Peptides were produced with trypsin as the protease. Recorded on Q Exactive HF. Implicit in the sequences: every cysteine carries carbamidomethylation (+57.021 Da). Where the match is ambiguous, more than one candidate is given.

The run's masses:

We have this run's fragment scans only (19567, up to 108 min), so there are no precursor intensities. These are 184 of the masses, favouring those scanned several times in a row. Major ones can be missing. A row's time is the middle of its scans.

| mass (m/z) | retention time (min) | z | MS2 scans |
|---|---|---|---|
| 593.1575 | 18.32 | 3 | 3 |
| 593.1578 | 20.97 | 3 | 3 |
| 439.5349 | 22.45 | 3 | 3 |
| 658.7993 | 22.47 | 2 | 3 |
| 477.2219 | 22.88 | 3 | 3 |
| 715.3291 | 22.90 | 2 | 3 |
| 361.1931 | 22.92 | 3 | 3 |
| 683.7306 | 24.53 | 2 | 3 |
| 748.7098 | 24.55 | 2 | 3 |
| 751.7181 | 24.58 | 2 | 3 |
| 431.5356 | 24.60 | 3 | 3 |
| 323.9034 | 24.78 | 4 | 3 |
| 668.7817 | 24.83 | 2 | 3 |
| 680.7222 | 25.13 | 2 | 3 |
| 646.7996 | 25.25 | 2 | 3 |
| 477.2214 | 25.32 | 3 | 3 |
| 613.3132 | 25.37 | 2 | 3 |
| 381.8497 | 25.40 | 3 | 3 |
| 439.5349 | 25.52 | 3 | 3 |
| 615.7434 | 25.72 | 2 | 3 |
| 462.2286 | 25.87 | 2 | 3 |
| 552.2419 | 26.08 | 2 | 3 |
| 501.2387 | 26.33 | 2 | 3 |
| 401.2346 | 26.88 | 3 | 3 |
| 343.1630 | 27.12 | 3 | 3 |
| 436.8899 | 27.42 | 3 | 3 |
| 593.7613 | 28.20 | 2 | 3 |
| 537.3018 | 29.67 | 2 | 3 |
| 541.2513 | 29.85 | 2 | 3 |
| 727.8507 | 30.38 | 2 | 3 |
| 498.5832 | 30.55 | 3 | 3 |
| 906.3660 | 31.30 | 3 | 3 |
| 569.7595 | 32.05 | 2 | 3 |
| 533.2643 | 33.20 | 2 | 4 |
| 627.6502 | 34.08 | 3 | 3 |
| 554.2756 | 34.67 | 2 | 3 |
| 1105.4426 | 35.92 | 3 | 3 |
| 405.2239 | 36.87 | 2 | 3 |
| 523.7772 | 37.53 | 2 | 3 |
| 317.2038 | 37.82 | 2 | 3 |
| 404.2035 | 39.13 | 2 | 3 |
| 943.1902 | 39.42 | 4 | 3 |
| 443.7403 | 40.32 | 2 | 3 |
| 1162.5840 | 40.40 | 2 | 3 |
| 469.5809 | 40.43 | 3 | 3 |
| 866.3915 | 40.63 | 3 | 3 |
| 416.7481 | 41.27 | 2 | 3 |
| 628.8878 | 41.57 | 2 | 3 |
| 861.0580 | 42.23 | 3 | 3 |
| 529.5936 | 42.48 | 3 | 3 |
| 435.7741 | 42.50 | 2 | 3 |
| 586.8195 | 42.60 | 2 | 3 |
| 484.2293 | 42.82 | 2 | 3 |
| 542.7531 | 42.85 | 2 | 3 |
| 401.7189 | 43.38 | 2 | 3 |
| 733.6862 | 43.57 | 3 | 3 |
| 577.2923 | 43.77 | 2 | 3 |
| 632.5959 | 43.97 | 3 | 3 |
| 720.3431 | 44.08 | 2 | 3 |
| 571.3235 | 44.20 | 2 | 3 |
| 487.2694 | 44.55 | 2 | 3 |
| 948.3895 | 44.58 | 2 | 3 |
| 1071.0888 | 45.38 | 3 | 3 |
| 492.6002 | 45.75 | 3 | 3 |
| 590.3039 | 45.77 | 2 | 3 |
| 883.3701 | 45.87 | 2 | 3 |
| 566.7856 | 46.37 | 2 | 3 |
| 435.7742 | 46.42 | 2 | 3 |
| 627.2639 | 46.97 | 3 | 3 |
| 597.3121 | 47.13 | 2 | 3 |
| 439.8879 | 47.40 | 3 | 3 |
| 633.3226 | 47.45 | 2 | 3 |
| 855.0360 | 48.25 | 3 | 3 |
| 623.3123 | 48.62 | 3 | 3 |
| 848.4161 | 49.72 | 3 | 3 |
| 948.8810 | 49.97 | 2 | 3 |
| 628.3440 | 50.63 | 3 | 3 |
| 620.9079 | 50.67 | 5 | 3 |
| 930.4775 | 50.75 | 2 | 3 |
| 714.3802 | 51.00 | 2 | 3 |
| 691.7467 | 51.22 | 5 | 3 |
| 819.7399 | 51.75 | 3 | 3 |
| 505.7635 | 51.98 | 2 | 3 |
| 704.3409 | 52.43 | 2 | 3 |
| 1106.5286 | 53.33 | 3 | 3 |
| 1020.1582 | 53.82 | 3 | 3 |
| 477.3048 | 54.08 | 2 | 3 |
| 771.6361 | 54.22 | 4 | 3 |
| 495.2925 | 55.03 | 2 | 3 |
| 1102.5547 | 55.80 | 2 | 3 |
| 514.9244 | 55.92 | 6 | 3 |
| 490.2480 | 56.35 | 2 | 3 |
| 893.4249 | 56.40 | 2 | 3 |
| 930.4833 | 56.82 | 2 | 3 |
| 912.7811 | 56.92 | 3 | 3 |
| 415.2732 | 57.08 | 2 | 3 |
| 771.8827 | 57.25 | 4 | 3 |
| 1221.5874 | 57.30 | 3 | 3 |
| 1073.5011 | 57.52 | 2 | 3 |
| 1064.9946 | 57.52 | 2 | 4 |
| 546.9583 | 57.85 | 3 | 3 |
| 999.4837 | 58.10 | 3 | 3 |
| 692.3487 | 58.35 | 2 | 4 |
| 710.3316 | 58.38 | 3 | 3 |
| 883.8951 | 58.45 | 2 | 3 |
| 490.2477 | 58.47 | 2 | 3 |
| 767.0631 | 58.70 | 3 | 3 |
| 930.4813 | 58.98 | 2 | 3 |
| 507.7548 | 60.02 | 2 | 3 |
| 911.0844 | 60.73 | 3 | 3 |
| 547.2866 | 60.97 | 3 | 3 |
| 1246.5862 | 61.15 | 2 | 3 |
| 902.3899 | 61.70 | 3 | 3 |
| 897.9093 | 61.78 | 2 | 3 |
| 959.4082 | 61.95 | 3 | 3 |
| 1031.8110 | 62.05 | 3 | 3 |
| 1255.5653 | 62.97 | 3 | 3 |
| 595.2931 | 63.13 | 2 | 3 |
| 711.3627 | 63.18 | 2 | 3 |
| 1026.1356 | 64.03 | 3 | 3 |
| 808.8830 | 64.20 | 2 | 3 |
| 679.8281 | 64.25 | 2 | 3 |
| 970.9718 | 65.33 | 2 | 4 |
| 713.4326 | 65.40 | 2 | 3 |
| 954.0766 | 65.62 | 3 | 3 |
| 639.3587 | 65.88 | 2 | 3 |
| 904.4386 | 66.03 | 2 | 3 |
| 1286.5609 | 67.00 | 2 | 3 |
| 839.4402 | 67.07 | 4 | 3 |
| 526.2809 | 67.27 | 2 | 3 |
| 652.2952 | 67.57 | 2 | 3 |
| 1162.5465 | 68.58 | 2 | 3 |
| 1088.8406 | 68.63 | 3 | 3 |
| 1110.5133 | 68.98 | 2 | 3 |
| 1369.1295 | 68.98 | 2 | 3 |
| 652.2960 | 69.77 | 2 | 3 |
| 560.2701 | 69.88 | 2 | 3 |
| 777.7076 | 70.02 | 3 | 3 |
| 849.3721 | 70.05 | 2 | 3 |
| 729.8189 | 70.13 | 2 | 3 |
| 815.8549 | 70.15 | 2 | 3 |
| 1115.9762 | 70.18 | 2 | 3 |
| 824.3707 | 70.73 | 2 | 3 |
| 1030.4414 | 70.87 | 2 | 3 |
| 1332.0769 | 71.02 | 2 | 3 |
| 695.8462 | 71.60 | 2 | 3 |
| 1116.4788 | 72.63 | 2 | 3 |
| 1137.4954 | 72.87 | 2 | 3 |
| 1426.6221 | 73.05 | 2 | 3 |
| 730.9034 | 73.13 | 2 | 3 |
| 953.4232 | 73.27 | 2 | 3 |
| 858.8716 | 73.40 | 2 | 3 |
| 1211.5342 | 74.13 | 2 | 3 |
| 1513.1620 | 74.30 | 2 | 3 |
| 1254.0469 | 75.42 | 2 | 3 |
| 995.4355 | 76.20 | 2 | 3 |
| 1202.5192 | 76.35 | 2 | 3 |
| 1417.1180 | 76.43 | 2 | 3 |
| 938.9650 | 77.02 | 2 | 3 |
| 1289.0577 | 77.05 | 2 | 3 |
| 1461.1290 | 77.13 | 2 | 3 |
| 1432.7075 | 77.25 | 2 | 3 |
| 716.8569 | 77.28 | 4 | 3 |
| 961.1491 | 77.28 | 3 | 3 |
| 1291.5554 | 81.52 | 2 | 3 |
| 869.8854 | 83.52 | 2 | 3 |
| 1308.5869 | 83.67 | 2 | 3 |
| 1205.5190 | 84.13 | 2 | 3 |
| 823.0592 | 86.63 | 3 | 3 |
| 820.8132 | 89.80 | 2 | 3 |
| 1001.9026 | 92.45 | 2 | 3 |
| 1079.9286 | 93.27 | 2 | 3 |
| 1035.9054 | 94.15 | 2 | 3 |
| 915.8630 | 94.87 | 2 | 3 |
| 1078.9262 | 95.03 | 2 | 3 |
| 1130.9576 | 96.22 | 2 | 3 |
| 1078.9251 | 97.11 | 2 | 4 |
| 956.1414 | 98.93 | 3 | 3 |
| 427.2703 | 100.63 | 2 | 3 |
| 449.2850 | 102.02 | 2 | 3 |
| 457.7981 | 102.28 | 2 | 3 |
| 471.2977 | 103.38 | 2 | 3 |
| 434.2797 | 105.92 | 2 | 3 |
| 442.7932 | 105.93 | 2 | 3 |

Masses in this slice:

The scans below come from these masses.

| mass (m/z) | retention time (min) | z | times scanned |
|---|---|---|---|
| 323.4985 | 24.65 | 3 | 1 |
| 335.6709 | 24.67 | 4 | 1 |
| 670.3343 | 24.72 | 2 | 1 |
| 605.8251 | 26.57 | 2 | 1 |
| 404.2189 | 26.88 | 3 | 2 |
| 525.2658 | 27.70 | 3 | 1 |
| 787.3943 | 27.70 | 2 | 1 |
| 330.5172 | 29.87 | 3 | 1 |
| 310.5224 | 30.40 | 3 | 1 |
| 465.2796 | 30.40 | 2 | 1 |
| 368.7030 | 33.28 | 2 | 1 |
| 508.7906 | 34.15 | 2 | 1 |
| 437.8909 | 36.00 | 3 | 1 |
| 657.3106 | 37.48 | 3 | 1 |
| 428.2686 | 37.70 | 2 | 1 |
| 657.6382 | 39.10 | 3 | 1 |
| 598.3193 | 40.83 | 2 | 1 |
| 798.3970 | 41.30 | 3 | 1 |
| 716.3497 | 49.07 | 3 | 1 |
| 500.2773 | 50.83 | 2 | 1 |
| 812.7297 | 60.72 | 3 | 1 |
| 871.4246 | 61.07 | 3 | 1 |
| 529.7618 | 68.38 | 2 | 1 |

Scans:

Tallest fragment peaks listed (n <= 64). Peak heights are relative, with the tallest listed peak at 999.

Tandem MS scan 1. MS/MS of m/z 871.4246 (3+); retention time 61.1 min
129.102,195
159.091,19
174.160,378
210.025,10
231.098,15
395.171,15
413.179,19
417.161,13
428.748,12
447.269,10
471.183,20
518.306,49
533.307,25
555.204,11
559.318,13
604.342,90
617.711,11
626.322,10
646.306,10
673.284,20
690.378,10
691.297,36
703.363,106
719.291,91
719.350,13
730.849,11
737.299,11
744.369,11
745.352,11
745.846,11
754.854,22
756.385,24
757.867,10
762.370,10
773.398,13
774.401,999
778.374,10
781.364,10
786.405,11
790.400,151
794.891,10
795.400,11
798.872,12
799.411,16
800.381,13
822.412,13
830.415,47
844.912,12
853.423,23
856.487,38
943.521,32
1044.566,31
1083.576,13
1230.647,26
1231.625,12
Putative peptide: TEADVTYN(+0.98)GGATTVWTSPTVGQQVK with an M+1 precursor
Assignment confidence: 0.90
Other contenders: none
Identified fragments: 559.318 = y(5) | 856.487 = y(8) +PTV | 428.748 = y(8)^2 | 943.521 = y(9) +S | 1044.566 = y(10) +T | 1230.647 = y(11) +W | 231.098 = b(2) +TE | 417.161 = b(4) +AD | 129.102 = y(1)-H2O | 159.091 = imm(W)

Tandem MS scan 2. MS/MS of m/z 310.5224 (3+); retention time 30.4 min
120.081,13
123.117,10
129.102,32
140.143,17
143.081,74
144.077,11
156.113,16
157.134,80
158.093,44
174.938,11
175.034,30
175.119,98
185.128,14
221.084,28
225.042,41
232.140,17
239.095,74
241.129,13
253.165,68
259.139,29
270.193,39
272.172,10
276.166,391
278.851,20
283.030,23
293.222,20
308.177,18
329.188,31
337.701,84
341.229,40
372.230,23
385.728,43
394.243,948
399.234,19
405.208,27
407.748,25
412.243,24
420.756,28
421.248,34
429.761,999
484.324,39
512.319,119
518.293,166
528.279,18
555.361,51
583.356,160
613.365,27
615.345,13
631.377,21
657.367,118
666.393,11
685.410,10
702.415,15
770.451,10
Putative peptide: AAIRLETR
Assignment confidence: 0.99
Other contenders: none
Identified fragments: 175.119 = y(1) +R | 276.166 = y(2) +T | 405.208 = y(3) +E | 518.293 = y(4) +L | 337.701 = y(5)^2 +R | 394.243 = y(6)^2 +I | 429.761 = y(7)^2 +A | 143.081 = b(2) +AA | 158.093 = y(1)-NH3 | 259.139 = y(2)-NH3 | 657.367 = y(5)-NH3 | 329.188 = y(5)-NH3^2 | 770.451 = y(6)-NH3 | 385.728 = y(6)-NH3^2 | 420.756 = y(7)-H2O^2 | 421.248 = y(7)-NH3^2 | 157.134 = AI-CO internal | 185.128 = AI internal | 270.193 = IR internal | 341.229 = AIR internal | 399.234 = RLE internal | 512.319 = IRLE internal

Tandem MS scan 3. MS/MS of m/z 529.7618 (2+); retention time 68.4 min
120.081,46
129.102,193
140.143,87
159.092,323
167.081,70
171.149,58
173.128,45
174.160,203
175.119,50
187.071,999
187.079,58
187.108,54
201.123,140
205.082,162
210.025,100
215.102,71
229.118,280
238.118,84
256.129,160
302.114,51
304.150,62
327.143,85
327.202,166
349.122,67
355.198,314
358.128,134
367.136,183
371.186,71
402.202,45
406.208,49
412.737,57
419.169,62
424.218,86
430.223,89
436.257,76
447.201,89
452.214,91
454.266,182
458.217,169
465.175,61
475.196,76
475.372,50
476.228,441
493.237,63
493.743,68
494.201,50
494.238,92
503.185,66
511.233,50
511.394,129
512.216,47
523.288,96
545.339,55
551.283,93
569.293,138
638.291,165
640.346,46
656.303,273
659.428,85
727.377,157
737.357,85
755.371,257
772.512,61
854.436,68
Putative peptide: VDWPSAVVEG
Assignment confidence: 0.65
Other contenders: anything else, probability 0.35
Identified fragments: 205.082 = y(2) +EG | 304.150 = y(3) +V | 215.102 = b(2) +VD | 656.303 = b(6) | 755.371 = b(7) +V | 854.436 = b(8) +V | 187.071 = y(2)-H2O | 638.291 = b(6)-H2O | 737.357 = b(7)-H2O | 187.108 = a(2) | 727.377 = a(7) | 238.118 = PSA-H2O internal | 256.129 = PSA internal | 355.198 = PSAV internal | 454.266 = PSAVV internal | 159.092 = imm(W)

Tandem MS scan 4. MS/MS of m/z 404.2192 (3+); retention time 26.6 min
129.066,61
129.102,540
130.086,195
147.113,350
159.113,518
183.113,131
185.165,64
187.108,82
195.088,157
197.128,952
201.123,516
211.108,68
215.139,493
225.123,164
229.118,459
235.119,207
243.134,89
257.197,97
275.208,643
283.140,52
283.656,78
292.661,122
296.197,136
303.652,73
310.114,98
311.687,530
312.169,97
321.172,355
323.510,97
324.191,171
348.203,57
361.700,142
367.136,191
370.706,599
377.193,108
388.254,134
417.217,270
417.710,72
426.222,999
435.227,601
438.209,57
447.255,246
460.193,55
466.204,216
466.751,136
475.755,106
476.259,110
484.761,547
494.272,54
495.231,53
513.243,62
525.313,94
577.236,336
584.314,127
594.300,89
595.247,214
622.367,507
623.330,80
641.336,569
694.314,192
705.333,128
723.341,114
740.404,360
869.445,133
Putative peptide: ELVEVGHGDKK
Assignment confidence: 0.99
Other contenders: none
Identified fragments: 147.113 = y(1) +K | 275.208 = y(2) +K | 447.255 = y(4) +GD | 584.314 = y(5) +H | 292.661 = y(5)^2 | 641.336 = y(6) +G | 321.172 = y(6)^2 | 740.404 = y(7) +V | 370.706 = y(7)^2 | 869.445 = y(8) +E | 435.227 = y(8)^2 | 484.761 = y(9)^2 +V | 323.510 = y(9)^3 | 243.134 = b(2) +EL | 129.102 = y(1)-H2O | 130.086 = y(1)-NH3 | 257.197 = y(2)-H2O | 187.108 = y(3)-NH3^2 | 283.656 = y(5)-H2O^2 | 623.330 = y(6)-H2O | 312.169 = y(6)-H2O^2 | 361.700 = y(7)-H2O^2 | 426.222 = y(8)-H2O^2 | 475.755 = y(9)-H2O^2 | 225.123 = b(2)-H2O | 324.191 = b(3)-H2O | 215.139 = a(2) | 195.088 = GH internal | 201.123 = VE-CO internal | 211.108 = VE-H2O internal | 229.118 = VE internal | 310.114 = HGD internal | 367.136 = GHGD internal | 438.209 = HGDK internal | 476.259 = y(9)-H2O^2+i

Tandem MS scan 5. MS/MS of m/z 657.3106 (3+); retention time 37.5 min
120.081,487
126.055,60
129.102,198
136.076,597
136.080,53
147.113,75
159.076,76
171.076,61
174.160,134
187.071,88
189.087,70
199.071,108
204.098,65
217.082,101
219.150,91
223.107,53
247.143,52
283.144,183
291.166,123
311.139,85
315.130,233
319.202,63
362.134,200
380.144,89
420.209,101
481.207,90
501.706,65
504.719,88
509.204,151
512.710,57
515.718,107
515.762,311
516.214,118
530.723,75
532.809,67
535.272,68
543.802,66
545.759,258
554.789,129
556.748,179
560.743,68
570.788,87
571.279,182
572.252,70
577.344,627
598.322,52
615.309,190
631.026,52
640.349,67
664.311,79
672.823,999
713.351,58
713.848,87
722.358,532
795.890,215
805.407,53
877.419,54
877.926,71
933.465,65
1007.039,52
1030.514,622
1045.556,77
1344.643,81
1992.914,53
Putative peptide: ESYFVDAQPQQKEEGSK
Assignment confidence: 0.99
Other contenders: none
Identified fragments: 147.113 = y(1) +K | 291.166 = y(3) +GS | 420.209 = y(4) +E | 805.407 = y(7) +QKE | 933.465 = y(8) +Q | 1030.514 = y(9) +P | 515.762 = y(9)^2 | 615.309 = y(11)^2 +AQ | 1344.643 = y(12) +D | 672.823 = y(12)^2 | 722.358 = y(13)^2 +V | 795.890 = y(14)^2 +F | 877.419 = y(15)^2 +Y | 217.082 = b(2) +ES | 380.144 = b(3) +Y | 129.102 = y(1)-H2O | 570.788 = y(10)-H2O^2 | 571.279 = y(10)-NH3^2 | 664.311 = y(12)-NH3^2 | 713.351 = y(13)-H2O^2 | 713.848 = y(13)-NH3^2 | 199.071 = b(2)-H2O | 362.134 = b(3)-H2O | 509.204 = b(4)-H2O | 189.087 = a(2) | 159.076 = DA-CO internal | 187.071 = DA internal | 219.150 = FV-CO internal | 247.143 = FV internal | 283.144 = YF-CO internal | 311.139 = YF internal | 315.130 = DAQ internal | 120.081 = imm(F) | 136.076 = imm(Y) | 877.926 = y(15)^2+i

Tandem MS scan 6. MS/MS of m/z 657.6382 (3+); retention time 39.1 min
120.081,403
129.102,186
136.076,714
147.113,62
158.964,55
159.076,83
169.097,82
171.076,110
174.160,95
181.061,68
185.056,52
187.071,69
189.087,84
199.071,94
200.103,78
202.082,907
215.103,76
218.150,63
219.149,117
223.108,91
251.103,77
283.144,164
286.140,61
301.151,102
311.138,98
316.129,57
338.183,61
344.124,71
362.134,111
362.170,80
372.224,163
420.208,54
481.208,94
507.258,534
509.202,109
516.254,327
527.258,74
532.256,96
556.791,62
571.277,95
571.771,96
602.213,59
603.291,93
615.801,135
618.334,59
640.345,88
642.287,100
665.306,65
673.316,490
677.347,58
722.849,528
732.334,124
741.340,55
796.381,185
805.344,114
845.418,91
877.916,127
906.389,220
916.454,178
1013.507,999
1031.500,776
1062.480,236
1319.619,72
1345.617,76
Against scan 5, the neutral mass is about 0.98 Da heavier. Recurring here: that scan's y(1) and y(4). Moved by the same mass, divided by the ion's charge: scan 5's y(9) to 1031.500, y(9)^2 to 516.254, y(11)^2 to 615.801, y(12) to 1345.617, y(12)^2 to 673.316.
Putative peptide: ESYFVDAQPQ(+0.98)QKEEGSK
Assignment confidence: 0.50
Other contenders: ESYFVDAQPQQ(+0.98)KEEGSK, probability 0.45
Identified fragments, taking the likeliest candidate: 147.113 = y(1) +K | 420.208 = y(4) +EGS | 677.347 = y(6) +KE | 1031.500 = y(9) +PQ(+0.98)Q | 516.254 = y(9)^2 | 615.801 = y(11)^2 +AQ | 1345.617 = y(12) +D | 673.316 = y(12)^2 | 722.849 = y(13)^2 +V | 796.381 = y(14)^2 +F | 877.916 = y(15)^2 +Y | 129.102 = y(1)-H2O | 571.277 = y(10)-H2O^2 | 571.771 = y(10)-NH3^2 | 199.071 = b(2)-H2O | 362.134 = b(3)-H2O | 509.202 = b(4)-H2O | 189.087 = a(2) | 159.076 = DA-CO internal | 187.071 = DA internal | 200.103 = AQ internal | 215.103 = VD internal | 223.108 = SY-CO internal | 251.103 = SY internal | 283.144 = YF-CO internal | 286.140 = VDA internal | 311.138 = YF internal | 362.170 = FVD internal | 741.340 = PQ(+0.98)QKEE internal | 120.081 = imm(F) | 136.076 = imm(Y)

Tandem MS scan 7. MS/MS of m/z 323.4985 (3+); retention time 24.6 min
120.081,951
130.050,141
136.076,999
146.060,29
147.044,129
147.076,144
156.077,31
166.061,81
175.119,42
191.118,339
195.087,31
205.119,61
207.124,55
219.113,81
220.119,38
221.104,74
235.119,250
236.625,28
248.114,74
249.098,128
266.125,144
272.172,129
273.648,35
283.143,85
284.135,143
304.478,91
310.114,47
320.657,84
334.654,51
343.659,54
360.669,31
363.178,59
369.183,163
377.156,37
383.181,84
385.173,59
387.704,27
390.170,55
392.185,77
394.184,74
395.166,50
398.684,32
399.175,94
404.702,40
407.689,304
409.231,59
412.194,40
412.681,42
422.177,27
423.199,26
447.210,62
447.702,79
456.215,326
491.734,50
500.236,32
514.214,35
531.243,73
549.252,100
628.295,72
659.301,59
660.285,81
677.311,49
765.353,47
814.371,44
Putative peptide: GHDIHHPR
Assignment confidence: 0.85
Other contenders: anything else, probability 0.15
Identified fragments: 175.119 = y(1) +R | 272.172 = y(2) +P | 409.231 = y(3) +H | 205.119 = y(3)^2 | 273.648 = y(4)^2 +H | 387.704 = y(6)^2 +DI | 195.087 = b(2) +GH | 310.114 = b(3) +D | 423.199 = b(4) +I

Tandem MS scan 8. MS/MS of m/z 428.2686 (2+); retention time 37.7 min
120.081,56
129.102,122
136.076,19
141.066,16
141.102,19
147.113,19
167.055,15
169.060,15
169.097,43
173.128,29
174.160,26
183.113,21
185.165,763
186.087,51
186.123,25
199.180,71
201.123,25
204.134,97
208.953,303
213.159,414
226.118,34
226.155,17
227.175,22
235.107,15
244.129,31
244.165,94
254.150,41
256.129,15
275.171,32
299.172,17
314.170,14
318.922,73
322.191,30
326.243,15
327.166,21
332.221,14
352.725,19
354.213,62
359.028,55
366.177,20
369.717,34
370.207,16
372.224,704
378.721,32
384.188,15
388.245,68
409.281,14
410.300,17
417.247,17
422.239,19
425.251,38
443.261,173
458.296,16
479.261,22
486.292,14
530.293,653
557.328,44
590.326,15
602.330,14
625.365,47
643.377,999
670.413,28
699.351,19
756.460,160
Putative peptide: VLISAPAGK
Assignment confidence: 0.99
Other contenders: none
Identified fragments: 147.113 = y(1) +K | 204.134 = y(2) +G | 275.171 = y(3) +A | 372.224 = y(4) +P | 443.261 = y(5) +A | 530.293 = y(6) +S | 643.377 = y(7) +I | 322.191 = y(7)^2 | 756.460 = y(8) +L | 213.159 = b(2) +VL | 326.243 = b(3) +I | 129.102 = y(1)-H2O | 186.123 = y(2)-H2O | 354.213 = y(4)-H2O | 625.365 = y(7)-H2O | 185.165 = a(2) | 141.102 = AP-CO internal | 169.097 = AP internal | 173.128 = IS-CO internal | 183.113 = IS-H2O internal | 199.180 = LI-CO internal | 201.123 = IS internal | 226.118 = PAG internal | 227.175 = LI internal | 256.129 = SAP internal | 327.166 = SAPA internal

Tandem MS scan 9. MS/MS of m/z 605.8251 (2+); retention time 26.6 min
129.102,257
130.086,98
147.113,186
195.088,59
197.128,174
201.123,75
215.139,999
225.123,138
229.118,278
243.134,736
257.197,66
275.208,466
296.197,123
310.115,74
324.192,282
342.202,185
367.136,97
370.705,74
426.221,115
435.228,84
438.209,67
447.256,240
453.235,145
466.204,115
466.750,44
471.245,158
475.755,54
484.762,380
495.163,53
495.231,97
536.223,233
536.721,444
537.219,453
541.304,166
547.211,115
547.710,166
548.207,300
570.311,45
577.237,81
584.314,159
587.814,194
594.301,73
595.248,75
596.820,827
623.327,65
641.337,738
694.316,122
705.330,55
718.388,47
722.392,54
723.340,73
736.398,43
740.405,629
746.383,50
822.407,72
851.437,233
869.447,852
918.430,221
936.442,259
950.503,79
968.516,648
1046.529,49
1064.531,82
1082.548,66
Same neutral mass as scan 4, in a different charge state and at about the same time. Shared peaks include that scan's y(4), y(5), y(6), y(7), y(7)^2, y(8), y(8)^2 and y(9)^2.
Putative peptide: ELVEVGHGDKK
Assignment confidence: 0.99
Other contenders: none
Identified fragments: 147.113 = y(1) +K | 275.208 = y(2) +K | 447.256 = y(4) +GD | 584.314 = y(5) +H | 641.337 = y(6) +G | 740.405 = y(7) +V | 370.705 = y(7)^2 | 869.447 = y(8) +E | 435.228 = y(8)^2 | 968.516 = y(9) +V | 484.762 = y(9)^2 | 541.304 = y(10)^2 +L | 243.134 = b(2) +EL | 342.202 = b(3) +V | 471.245 = b(4) +E | 570.311 = b(5) +V | 936.442 = b(9) | 1064.531 = b(10) +K | 129.102 = y(1)-H2O | 130.086 = y(1)-NH3 | 257.197 = y(2)-H2O | 623.327 = y(6)-H2O | 722.392 = y(7)-H2O | 851.437 = y(8)-H2O | 426.221 = y(8)-H2O^2 | 950.503 = y(9)-H2O | 475.755 = y(9)-H2O^2 | 225.123 = b(2)-H2O | 324.192 = b(3)-H2O | 453.235 = b(4)-H2O | 746.383 = b(7)-H2O | 918.430 = b(9)-H2O | 1046.529 = b(10)-H2O | 215.139 = a(2) | 596.820 = precursor-H2O^2 | 195.088 = GH internal | 201.123 = VE-CO internal | 229.118 = VE internal | 310.115 = HGD internal | 367.136 = GHGD internal | 438.209 = HGDK internal

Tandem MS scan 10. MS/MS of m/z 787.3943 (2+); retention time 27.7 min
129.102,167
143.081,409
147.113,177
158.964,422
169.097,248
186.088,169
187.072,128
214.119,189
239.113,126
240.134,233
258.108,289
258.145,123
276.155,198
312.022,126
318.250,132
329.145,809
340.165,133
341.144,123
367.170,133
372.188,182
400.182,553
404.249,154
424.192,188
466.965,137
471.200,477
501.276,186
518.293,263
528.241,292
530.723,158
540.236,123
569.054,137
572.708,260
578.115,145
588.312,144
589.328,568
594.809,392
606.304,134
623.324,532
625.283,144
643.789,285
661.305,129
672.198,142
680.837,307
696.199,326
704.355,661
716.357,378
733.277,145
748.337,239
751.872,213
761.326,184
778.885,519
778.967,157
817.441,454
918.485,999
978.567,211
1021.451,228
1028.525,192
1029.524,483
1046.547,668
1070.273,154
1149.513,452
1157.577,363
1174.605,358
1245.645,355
Putative peptide: AAADAQQTIDANKEK
Assignment confidence: 0.99
Other contenders: none
Identified fragments: 147.113 = y(1) +K | 276.155 = y(2) +E | 404.249 = y(3) +K | 518.293 = y(4) +N | 589.328 = y(5) +A | 704.355 = y(6) +D | 817.441 = y(7) +I | 918.485 = y(8) +T | 1046.547 = y(9) +Q | 1174.605 = y(10) +Q | 1245.645 = y(11) +A | 623.324 = y(11)^2 | 680.837 = y(12)^2 +D | 716.357 = y(13)^2 +A | 751.872 = y(14)^2 +A | 143.081 = b(2) +AA | 214.119 = b(3) +A | 329.145 = b(4) +D | 400.182 = b(5) +A | 528.241 = b(6) +Q | 129.102 = y(1)-H2O | 258.145 = y(2)-H2O | 1029.524 = y(9)-NH3 | 1157.577 = y(10)-NH3 | 372.188 = a(5) | 778.885 = precursor-NH3^2 | 186.088 = AN internal | 187.072 = AD internal | 258.108 = AAD internal

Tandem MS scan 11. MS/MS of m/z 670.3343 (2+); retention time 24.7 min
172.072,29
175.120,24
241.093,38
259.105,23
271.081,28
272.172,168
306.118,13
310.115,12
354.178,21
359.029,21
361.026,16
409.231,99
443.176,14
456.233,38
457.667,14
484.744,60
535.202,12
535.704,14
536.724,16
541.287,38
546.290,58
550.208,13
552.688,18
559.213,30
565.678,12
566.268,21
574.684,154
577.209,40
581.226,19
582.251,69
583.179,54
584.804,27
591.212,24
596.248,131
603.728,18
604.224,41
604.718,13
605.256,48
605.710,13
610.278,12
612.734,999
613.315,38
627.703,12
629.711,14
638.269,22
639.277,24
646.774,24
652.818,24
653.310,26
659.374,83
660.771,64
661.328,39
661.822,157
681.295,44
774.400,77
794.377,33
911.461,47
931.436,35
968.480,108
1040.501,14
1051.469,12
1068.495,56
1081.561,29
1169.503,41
Relative to scan 7, the neutral mass is about 371.18 Da heavier. Shared peaks include that scan's y(1), y(2) and y(3). Moved by the same mass: that scan's b(2) to 566.268 (b(6) here), b(3) to 681.295 (b(7) here), b(4) to 794.377 (b(8) here).
Putative peptide: NGSLGHDIHHPR
Assignment confidence: 0.99
Other contenders: none
Identified fragments: 175.120 = y(1) +R | 272.172 = y(2) +P | 409.231 = y(3) +H | 546.290 = y(4) +H | 659.374 = y(5) +I | 774.400 = y(6) +D | 911.461 = y(7) +H | 456.233 = y(7)^2 | 968.480 = y(8) +G | 484.744 = y(8)^2 | 1081.561 = y(9) +L | 541.287 = y(9)^2 | 584.804 = y(10)^2 +S | 613.315 = y(11)^2 +G | 172.072 = b(2) +NG | 259.105 = b(3) +S | 566.268 = b(6) +LGH | 681.295 = b(7) +D | 794.377 = b(8) +I | 931.436 = b(9) +H | 1068.495 = b(10) +H | 241.093 = b(3)-H2O | 354.178 = b(4)-H2O | 1051.469 = b(10)-NH3 | 1040.501 = a(10) | 661.328 = precursor-H2O^2 | 661.822 = precursor-NH3^2 | 310.115 = GHD internal

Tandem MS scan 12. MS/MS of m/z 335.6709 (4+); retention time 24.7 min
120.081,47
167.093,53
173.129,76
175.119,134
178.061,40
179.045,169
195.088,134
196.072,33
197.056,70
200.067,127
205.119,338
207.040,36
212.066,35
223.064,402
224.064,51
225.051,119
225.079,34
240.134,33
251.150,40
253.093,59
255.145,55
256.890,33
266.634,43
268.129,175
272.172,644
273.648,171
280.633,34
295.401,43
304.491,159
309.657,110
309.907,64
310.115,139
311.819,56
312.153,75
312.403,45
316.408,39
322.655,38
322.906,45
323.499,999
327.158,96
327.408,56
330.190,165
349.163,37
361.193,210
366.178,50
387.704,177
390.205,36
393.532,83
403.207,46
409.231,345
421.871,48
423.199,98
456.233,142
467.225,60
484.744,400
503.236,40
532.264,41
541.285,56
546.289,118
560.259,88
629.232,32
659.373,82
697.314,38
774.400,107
Same neutral mass as scan 11, in a different charge state and at about the same time. Recurring here: that scan's y(2), y(3), y(4), y(5), y(6), y(7)^2, y(8)^2 and y(9)^2.
Putative peptide: NGSLGHDIHHPR
Assignment confidence: 0.99
Other contenders: none
Identified fragments: 175.119 = y(1) +R | 272.172 = y(2) +P | 409.231 = y(3) +H | 205.119 = y(3)^2 | 546.289 = y(4) +H | 273.648 = y(4)^2 | 659.373 = y(5) +I | 330.190 = y(5)^2 | 774.400 = y(6) +D | 387.704 = y(6)^2 | 456.233 = y(7)^2 +H | 304.491 = y(7)^3 | 484.744 = y(8)^2 +G | 323.499 = y(8)^3 | 541.285 = y(9)^2 +L | 361.193 = y(9)^3 | 390.205 = y(10)^3 +S | 255.145 = y(2)-NH3 | 167.093 = GH-CO internal | 195.088 = GH internal | 251.150 = IH internal | 253.093 = HD internal | 310.115 = GHD internal | 366.178 = HDI internal | 423.199 = LGHD internal | 503.236 = HDIH internal

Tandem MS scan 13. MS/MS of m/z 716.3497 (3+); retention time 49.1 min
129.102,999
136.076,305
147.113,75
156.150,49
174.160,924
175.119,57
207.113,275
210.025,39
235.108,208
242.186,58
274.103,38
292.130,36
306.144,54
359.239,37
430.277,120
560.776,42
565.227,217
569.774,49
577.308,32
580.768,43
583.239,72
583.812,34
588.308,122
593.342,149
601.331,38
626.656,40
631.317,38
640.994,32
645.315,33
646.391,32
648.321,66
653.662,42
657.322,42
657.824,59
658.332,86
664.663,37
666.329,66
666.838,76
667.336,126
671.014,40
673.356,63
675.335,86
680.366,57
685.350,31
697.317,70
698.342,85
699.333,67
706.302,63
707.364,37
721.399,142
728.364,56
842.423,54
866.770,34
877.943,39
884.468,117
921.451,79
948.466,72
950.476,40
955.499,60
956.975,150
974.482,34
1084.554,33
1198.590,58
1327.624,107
Putative peptide: AYASADLKENEAYQYAALR
Assignment confidence: 0.99
Other contenders: none
Identified fragments: 175.119 = y(1) +R | 359.239 = y(3) +AL | 430.277 = y(4) +A | 593.342 = y(5) +Y | 721.399 = y(6) +Q | 884.468 = y(7) +Y | 955.499 = y(8) +A | 1084.554 = y(9) +E | 1198.590 = y(10) +N | 1327.624 = y(11) +E | 728.364 = y(12)^2 +K | 842.423 = y(14)^2 +DL | 877.943 = y(15)^2 +A | 921.451 = y(16)^2 +S | 956.975 = y(17)^2 +A | 235.108 = b(2) +AY | 306.144 = b(3) +A | 948.466 = y(17)-NH3^2 | 207.113 = a(2) | 274.103 = SAD internal | 136.076 = imm(Y)

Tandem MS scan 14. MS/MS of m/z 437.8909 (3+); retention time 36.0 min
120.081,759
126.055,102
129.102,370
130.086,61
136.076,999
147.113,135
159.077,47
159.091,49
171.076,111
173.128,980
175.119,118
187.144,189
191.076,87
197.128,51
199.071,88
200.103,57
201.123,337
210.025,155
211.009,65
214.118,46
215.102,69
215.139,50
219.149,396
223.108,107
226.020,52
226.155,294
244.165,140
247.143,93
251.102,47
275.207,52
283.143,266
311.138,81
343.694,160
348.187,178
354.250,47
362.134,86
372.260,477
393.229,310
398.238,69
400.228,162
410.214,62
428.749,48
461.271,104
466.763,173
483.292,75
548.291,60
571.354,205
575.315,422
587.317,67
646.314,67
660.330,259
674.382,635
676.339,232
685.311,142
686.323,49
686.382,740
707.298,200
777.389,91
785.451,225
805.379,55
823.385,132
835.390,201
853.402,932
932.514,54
Putative peptide: ESYFVDAQPKK
Assignment confidence: 0.99
Other contenders: none
Identified fragments: 147.113 = y(1) +K | 275.207 = y(2) +K | 372.260 = y(3) +P | 571.354 = y(5) +AQ | 686.382 = y(6) +D | 343.694 = y(6)^2 | 785.451 = y(7) +V | 393.229 = y(7)^2 | 932.514 = y(8) +F | 466.763 = y(8)^2 | 548.291 = y(9)^2 +Y | 129.102 = y(1)-H2O | 130.086 = y(1)-NH3 | 354.250 = y(3)-H2O | 483.292 = y(4)-NH3 | 199.071 = b(2)-H2O | 362.134 = b(3)-H2O | 120.081 = imm(F) | 136.076 = imm(Y)

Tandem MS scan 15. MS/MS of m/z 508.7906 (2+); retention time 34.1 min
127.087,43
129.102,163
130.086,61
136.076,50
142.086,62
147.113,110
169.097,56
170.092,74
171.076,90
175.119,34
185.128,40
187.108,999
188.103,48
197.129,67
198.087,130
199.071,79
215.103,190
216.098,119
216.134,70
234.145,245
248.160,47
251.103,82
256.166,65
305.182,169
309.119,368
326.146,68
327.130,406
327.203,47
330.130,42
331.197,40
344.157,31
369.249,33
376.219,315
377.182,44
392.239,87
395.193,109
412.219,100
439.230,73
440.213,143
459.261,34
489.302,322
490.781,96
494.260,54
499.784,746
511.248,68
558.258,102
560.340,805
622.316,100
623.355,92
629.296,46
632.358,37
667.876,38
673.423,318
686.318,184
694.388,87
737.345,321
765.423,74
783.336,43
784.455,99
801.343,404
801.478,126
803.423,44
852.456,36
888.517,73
Putative peptide: QSQIALAASK
Assignment confidence: 0.99
Other contenders: none
Identified fragments: 147.113 = y(1) +K | 234.145 = y(2) +S | 305.182 = y(3) +A | 376.219 = y(4) +A | 489.302 = y(5) +L | 560.340 = y(6) +A | 673.423 = y(7) +I | 801.478 = y(8) +Q | 888.517 = y(9) +S | 216.098 = b(2) +QS | 344.157 = b(3) +Q | 129.102 = y(1)-H2O | 130.086 = y(1)-NH3 | 216.134 = y(2)-H2O | 784.455 = y(8)-NH3 | 392.239 = y(8)-H2O^2 | 198.087 = b(2)-H2O | 199.071 = b(2)-NH3 | 326.146 = b(3)-H2O | 327.130 = b(3)-NH3 | 439.230 = b(4)-H2O | 440.213 = b(4)-NH3 | 511.248 = b(5)-NH3 | 623.355 = b(6)-H2O | 694.388 = b(7)-H2O | 765.423 = b(8)-H2O | 852.456 = b(9)-H2O | 188.103 = a(2) | 499.784 = precursor-H2O^2 | 185.128 = IA internal | 256.166 = ALA internal | 327.203 = ALAA internal | 369.249 = IALA internal

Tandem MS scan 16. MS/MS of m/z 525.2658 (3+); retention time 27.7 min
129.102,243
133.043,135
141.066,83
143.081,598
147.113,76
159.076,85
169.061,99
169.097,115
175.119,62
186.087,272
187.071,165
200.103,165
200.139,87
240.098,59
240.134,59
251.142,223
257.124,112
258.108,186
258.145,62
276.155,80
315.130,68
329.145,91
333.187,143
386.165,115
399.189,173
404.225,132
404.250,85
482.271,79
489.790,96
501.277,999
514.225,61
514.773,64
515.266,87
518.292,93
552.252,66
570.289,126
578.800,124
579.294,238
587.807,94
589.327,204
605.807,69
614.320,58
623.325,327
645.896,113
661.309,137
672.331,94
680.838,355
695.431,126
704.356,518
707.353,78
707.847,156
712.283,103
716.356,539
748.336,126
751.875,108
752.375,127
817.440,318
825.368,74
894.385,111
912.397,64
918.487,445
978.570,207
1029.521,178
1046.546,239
The same neutral mass as scan 10, at another charge and at about the same time. The peaks in common include scan 10's y(6), y(7), y(8), y(9), y(11)^2, y(12)^2, y(13)^2 and y(14)^2.
Putative peptide: AAADAQQTIDANKEK
Assignment confidence: 0.99
Other contenders: none
Identified fragments: 147.113 = y(1) +K | 276.155 = y(2) +E | 404.250 = y(3) +K | 518.292 = y(4) +N | 589.327 = y(5) +A | 704.356 = y(6) +D | 817.440 = y(7) +I | 918.487 = y(8) +T | 1046.546 = y(9) +Q | 587.807 = y(10)^2 +Q | 623.325 = y(11)^2 +A | 680.838 = y(12)^2 +D | 716.356 = y(13)^2 +A | 751.875 = y(14)^2 +A | 143.081 = b(2) +AA | 329.145 = b(4) +AD | 129.102 = y(1)-H2O | 258.145 = y(2)-H2O | 1029.521 = y(9)-NH3 | 514.773 = y(9)-H2O^2 | 515.266 = y(9)-NH3^2 | 578.800 = y(10)-H2O^2 | 579.294 = y(10)-NH3^2 | 614.320 = y(11)-H2O^2 | 672.331 = y(12)-NH3^2 | 707.353 = y(13)-H2O^2 | 707.847 = y(13)-NH3^2 | 159.076 = AD-CO internal | 186.087 = AN internal | 187.071 = AD internal | 200.103 = AQ internal | 257.124 = QQ internal | 258.108 = AAD internal | 315.130 = DAQ internal | 386.165 = ADAQ internal | 752.375 = y(14)^2+i

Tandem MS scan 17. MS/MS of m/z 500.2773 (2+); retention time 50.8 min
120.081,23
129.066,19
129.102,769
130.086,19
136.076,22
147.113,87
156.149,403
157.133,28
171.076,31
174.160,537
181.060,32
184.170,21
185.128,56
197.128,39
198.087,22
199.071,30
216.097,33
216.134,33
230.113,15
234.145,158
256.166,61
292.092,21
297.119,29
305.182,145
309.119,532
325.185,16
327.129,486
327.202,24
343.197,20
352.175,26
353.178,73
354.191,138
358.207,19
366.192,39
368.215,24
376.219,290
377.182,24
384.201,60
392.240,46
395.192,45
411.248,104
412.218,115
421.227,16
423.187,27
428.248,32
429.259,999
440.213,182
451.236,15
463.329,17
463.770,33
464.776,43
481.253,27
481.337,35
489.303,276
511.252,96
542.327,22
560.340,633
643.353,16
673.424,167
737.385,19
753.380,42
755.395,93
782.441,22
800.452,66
Against scan 15, this peptide measures about 17.03 Da lighter. Shared peaks include scan 15's y(1), y(2), y(3), y(4), y(5), y(6) and y(7). Moved by the same mass: that scan's b(2) to 199.071, b(3) to 327.129.
Putative peptide: (-17.03)-QSQIALAASK
Assignment confidence: 0.99
Other contenders: none
Identified fragments: 147.113 = y(1) +K | 234.145 = y(2) +S | 305.182 = y(3) +A | 376.219 = y(4) +A | 489.303 = y(5) +L | 560.340 = y(6) +A | 673.424 = y(7) +I | 199.071 = b(2) +(-17.03)-QS | 327.129 = b(3) +Q | 440.213 = b(4) +I | 511.252 = b(5) +A | 129.102 = y(1)-H2O | 130.086 = y(1)-NH3 | 216.134 = y(2)-H2O | 358.207 = y(4)-H2O | 542.327 = y(6)-H2O | 392.240 = y(8)-H2O^2 | 181.060 = b(2)-H2O | 309.119 = b(3)-H2O | 423.187 = b(4)-NH3 | 171.076 = a(2) | 412.218 = a(4) | 157.133 = IA-CO internal | 185.128 = IA internal | 198.087 = SQ-H2O internal | 216.097 = SQ internal | 230.113 = AAS internal | 256.166 = ALA internal | 327.202 = ALAA internal | 343.197 = LAAS internal

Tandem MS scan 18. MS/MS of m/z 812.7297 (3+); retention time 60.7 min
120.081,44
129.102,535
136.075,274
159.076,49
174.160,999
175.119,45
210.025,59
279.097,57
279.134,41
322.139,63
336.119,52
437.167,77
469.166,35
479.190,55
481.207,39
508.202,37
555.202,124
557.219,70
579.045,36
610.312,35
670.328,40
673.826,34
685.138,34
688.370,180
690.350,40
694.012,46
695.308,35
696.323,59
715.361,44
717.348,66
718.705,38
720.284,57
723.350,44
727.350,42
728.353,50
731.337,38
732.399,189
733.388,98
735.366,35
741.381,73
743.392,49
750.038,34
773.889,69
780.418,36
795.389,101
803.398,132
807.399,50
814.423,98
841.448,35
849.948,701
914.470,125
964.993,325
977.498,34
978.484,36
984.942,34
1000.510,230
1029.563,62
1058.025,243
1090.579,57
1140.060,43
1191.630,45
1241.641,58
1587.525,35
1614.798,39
Putative peptide: TGYDATEPGRFPDLIDNQSALR
Assignment confidence: 0.99
Other contenders: none
Identified fragments: 175.119 = y(1) +R | 688.370 = y(6) | 803.398 = y(7) +D | 1029.563 = y(9) +LI | 1241.641 = y(11) +PD | 849.948 = y(15)^2 | 914.470 = y(16)^2 +E | 964.993 = y(17)^2 +T | 1000.510 = y(18)^2 +A | 1058.025 = y(19)^2 +D | 159.076 = b(2) +TG | 322.139 = b(3) +Y | 437.167 = b(4) +D | 508.202 = b(5) +A | 720.284 = b(7)-H2O | 695.308 = b(13)-H2O^2 | 279.097 = YD internal | 336.119 = GYD internal | 670.328 = PGRFPD internal | 120.081 = imm(F) | 136.075 = imm(Y)

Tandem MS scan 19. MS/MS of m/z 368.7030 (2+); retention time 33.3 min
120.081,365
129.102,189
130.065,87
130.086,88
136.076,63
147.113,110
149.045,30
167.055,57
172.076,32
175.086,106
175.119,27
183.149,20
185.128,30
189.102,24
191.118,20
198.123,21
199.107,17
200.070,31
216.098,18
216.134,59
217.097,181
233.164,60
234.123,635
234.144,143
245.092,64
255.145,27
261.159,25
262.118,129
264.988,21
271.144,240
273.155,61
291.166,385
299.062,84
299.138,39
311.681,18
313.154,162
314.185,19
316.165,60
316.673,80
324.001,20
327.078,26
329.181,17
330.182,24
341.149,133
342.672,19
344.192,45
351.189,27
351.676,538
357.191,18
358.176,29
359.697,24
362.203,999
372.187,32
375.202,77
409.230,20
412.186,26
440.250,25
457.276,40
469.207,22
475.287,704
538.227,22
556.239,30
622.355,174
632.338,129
Putative peptide: NFLAGSK
Assignment confidence: 0.99
Other contenders: none
Identified fragments: 147.113 = y(1) +K | 234.144 = y(2) +S | 291.166 = y(3) +G | 362.203 = y(4) +A | 475.287 = y(5) +L | 622.355 = y(6) +F | 311.681 = y(6)^2 | 262.118 = b(2) +NF | 375.202 = b(3) +L | 129.102 = y(1)-H2O | 130.086 = y(1)-NH3 | 216.134 = y(2)-H2O | 273.155 = y(3)-H2O | 344.192 = y(4)-H2O | 457.276 = y(5)-H2O | 245.092 = b(2)-NH3 | 357.191 = b(3)-H2O | 358.176 = b(3)-NH3 | 234.123 = a(2) | 359.697 = precursor-H2O^2 | 185.128 = LA internal | 216.098 = AGS internal | 233.164 = FL-CO internal | 261.159 = FL internal | 329.181 = LAGS internal | 120.081 = imm(F)

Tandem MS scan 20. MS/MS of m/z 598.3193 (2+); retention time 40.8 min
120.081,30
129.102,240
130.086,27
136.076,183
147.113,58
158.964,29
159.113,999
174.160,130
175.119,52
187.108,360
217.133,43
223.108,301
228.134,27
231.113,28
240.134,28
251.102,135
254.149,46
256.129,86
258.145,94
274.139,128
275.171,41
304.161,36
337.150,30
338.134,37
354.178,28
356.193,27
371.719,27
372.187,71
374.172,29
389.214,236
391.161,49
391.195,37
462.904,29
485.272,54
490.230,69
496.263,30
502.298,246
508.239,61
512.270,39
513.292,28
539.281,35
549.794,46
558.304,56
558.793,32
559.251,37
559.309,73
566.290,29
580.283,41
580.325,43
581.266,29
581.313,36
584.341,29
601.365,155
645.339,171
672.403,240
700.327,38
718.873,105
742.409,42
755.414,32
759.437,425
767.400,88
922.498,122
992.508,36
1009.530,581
Putative peptide: SVSYSAVINQK
Assignment confidence: 0.99
Other contenders: none
Identified fragments: 147.113 = y(1) +K | 275.171 = y(2) +Q | 389.214 = y(3) +N | 502.298 = y(4) +I | 601.365 = y(5) +V | 672.403 = y(6) +A | 759.437 = y(7) +S | 922.498 = y(8) +Y | 1009.530 = y(9) +S | 187.108 = b(2) +SV | 274.139 = b(3) +S | 129.102 = y(1)-H2O | 130.086 = y(1)-NH3 | 258.145 = y(2)-NH3 | 372.187 = y(3)-NH3 | 485.272 = y(4)-NH3 | 584.341 = y(5)-NH3 | 742.409 = y(7)-NH3 | 992.508 = y(9)-NH3 | 496.263 = y(9)-H2O^2 | 256.129 = b(3)-H2O | 159.113 = a(2) | 223.108 = SY-CO internal | 228.134 = IN internal | 251.102 = SY internal | 338.134 = SYS internal | 356.193 = INQ internal | 136.076 = imm(Y)

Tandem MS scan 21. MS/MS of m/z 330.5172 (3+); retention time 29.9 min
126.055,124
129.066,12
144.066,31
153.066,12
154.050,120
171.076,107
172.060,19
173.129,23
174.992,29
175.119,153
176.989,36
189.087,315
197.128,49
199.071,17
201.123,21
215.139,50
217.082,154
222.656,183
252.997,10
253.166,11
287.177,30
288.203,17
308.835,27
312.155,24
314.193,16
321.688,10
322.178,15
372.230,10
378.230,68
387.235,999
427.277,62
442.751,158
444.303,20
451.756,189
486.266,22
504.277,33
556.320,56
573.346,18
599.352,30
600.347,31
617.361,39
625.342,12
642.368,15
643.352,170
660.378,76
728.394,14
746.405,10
Putative peptide: SEISELRR
Assignment confidence: 0.90
Other contenders: none
Identified fragments: 175.119 = y(1) +R | 444.303 = y(3) +LR | 222.656 = y(3)^2 | 573.346 = y(4) +E | 287.177 = y(4)^2 | 660.378 = y(5) +S | 387.235 = y(6)^2 +I | 451.756 = y(7)^2 +E | 217.082 = b(2) +SE | 314.193 = y(2)-NH3 | 427.277 = y(3)-NH3 | 556.320 = y(4)-NH3 | 642.368 = y(5)-H2O | 643.352 = y(5)-NH3 | 321.688 = y(5)-H2O^2 | 322.178 = y(5)-NH3^2 | 378.230 = y(6)-H2O^2 | 442.751 = y(7)-H2O^2 | 199.071 = b(2)-H2O | 312.155 = b(3)-H2O | 189.087 = a(2) | 173.129 = IS-CO internal | 201.123 = IS internal | 486.266 = SELR internal

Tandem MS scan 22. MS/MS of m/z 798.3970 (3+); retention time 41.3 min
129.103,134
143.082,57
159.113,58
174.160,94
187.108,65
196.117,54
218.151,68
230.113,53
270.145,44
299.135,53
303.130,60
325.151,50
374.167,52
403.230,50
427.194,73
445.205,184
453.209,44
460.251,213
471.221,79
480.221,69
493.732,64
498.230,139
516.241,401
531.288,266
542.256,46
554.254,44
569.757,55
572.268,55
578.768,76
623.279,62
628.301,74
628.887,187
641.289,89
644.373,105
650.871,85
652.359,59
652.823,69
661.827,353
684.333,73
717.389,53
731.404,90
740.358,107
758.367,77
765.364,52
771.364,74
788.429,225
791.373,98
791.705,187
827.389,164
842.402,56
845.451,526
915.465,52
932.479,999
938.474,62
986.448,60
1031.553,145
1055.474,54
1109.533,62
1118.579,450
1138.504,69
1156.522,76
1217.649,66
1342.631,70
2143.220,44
Putative peptide: AASSQAPASAGSSTVSVSGGSIAGNAAK with an M+2 precursor
Assignment confidence: 0.99
Other contenders: none
Identified fragments: 218.151 = y(2) +AK | 403.230 = y(4) +NA | 460.251 = y(5) +G | 531.288 = y(6) +A | 644.373 = y(7) +I | 731.404 = y(8) +S | 788.429 = y(9) +G | 845.451 = y(10) +G | 932.479 = y(11) +S | 1031.553 = y(12) +V | 1118.579 = y(13) +S | 1217.649 = y(14) +V | 938.474 = y(22)^2 | 143.082 = b(2) +AA | 230.113 = b(3) +S | 445.205 = b(5) +SQ | 516.241 = b(6) +A | 684.333 = b(8) +PA | 771.364 = b(9) +S | 842.402 = b(10) +A | 986.448 = b(12) +GS | 129.103 = y(1)-H2O | 299.135 = b(4)-H2O | 427.194 = b(5)-H2O | 498.230 = b(6)-H2O | 1055.474 = b(13)-H2O | 1156.522 = b(14)-H2O | 1342.631 = b(16)-H2O | 159.113 = VS-CO internal | 187.108 = VS internal | 303.130 = SSQ internal | 374.167 = ASSQ internal | 471.221 = PASAGS internal

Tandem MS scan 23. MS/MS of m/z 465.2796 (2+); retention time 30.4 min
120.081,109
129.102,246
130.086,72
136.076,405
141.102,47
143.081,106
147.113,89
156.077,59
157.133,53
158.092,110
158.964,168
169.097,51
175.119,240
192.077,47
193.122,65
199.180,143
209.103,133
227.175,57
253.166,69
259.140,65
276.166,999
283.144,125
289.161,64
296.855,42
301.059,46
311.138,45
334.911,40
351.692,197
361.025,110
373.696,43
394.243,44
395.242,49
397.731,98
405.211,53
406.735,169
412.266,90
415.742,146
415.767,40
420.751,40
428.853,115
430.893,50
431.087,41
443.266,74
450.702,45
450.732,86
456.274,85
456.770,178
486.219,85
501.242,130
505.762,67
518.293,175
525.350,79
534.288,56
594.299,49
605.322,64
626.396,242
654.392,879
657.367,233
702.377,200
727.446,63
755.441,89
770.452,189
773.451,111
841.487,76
The same neutral mass as scan 2, in a different charge state and at about the same time. The peaks in common include that scan's b(2), y(1), y(2), y(3), y(4) and y(6)^2.
Putative peptide: AAIRLETR
Assignment confidence: 0.95
Other contenders: none
Identified fragments: 175.119 = y(1) +R | 276.166 = y(2) +T | 405.211 = y(3) +E | 518.293 = y(4) +L | 394.243 = y(6)^2 +IR | 143.081 = b(2) +AA | 412.266 = b(4) +IR | 525.350 = b(5) +L | 654.392 = b(6) +E | 755.441 = b(7) +T | 158.092 = y(1)-NH3 | 259.140 = y(2)-NH3 | 657.367 = y(5)-NH3 | 770.452 = y(6)-NH3 | 841.487 = y(7)-NH3 | 395.242 = b(4)-NH3 | 626.396 = a(6) | 727.446 = a(7) | 456.274 = precursor-H2O^2 | 456.770 = precursor-NH3^2

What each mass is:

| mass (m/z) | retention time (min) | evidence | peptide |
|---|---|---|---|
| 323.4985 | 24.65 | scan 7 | GHDIHHPR |
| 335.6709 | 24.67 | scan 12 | NGSLGHDIHHPR |
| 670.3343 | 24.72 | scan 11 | NGSLGHDIHHPR |
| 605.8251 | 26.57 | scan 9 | ELVEVGHGDKK |
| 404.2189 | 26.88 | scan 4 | ELVEVGHGDKK |
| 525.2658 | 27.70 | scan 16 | AAADAQQTIDANKEK |
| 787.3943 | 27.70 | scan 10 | AAADAQQTIDANKEK |
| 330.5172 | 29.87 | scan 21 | SEISELRR |
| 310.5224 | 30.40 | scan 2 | AAIRLETR |
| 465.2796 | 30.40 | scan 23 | AAIRLETR |
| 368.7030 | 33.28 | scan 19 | NFLAGSK |
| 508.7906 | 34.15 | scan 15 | QSQIALAASK |
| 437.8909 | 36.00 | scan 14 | ESYFVDAQPKK |
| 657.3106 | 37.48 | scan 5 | ESYFVDAQPQQKEEGSK |
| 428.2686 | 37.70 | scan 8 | VLISAPAGK |
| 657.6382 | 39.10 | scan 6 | ESYFVDAQPQ(+0.98)QKEEGSK (site uncertain) |
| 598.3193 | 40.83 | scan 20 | SVSYSAVINQK |
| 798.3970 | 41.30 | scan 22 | AASSQAPASAGSSTVSVSGGSIAGNAAK with an M+2 precursor |
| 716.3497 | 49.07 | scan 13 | AYASADLKENEAYQYAALR |
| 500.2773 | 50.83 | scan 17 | (-17.03)-QSQIALAASK |
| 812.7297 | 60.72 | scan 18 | TGYDATEPGRFPDLIDNQSALR |
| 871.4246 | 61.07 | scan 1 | TEADVTYN(+0.98)GGATTVWTSPTVGQQVK with an M+1 precursor |
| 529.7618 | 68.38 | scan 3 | VDWPSAVVEG (uncertain) |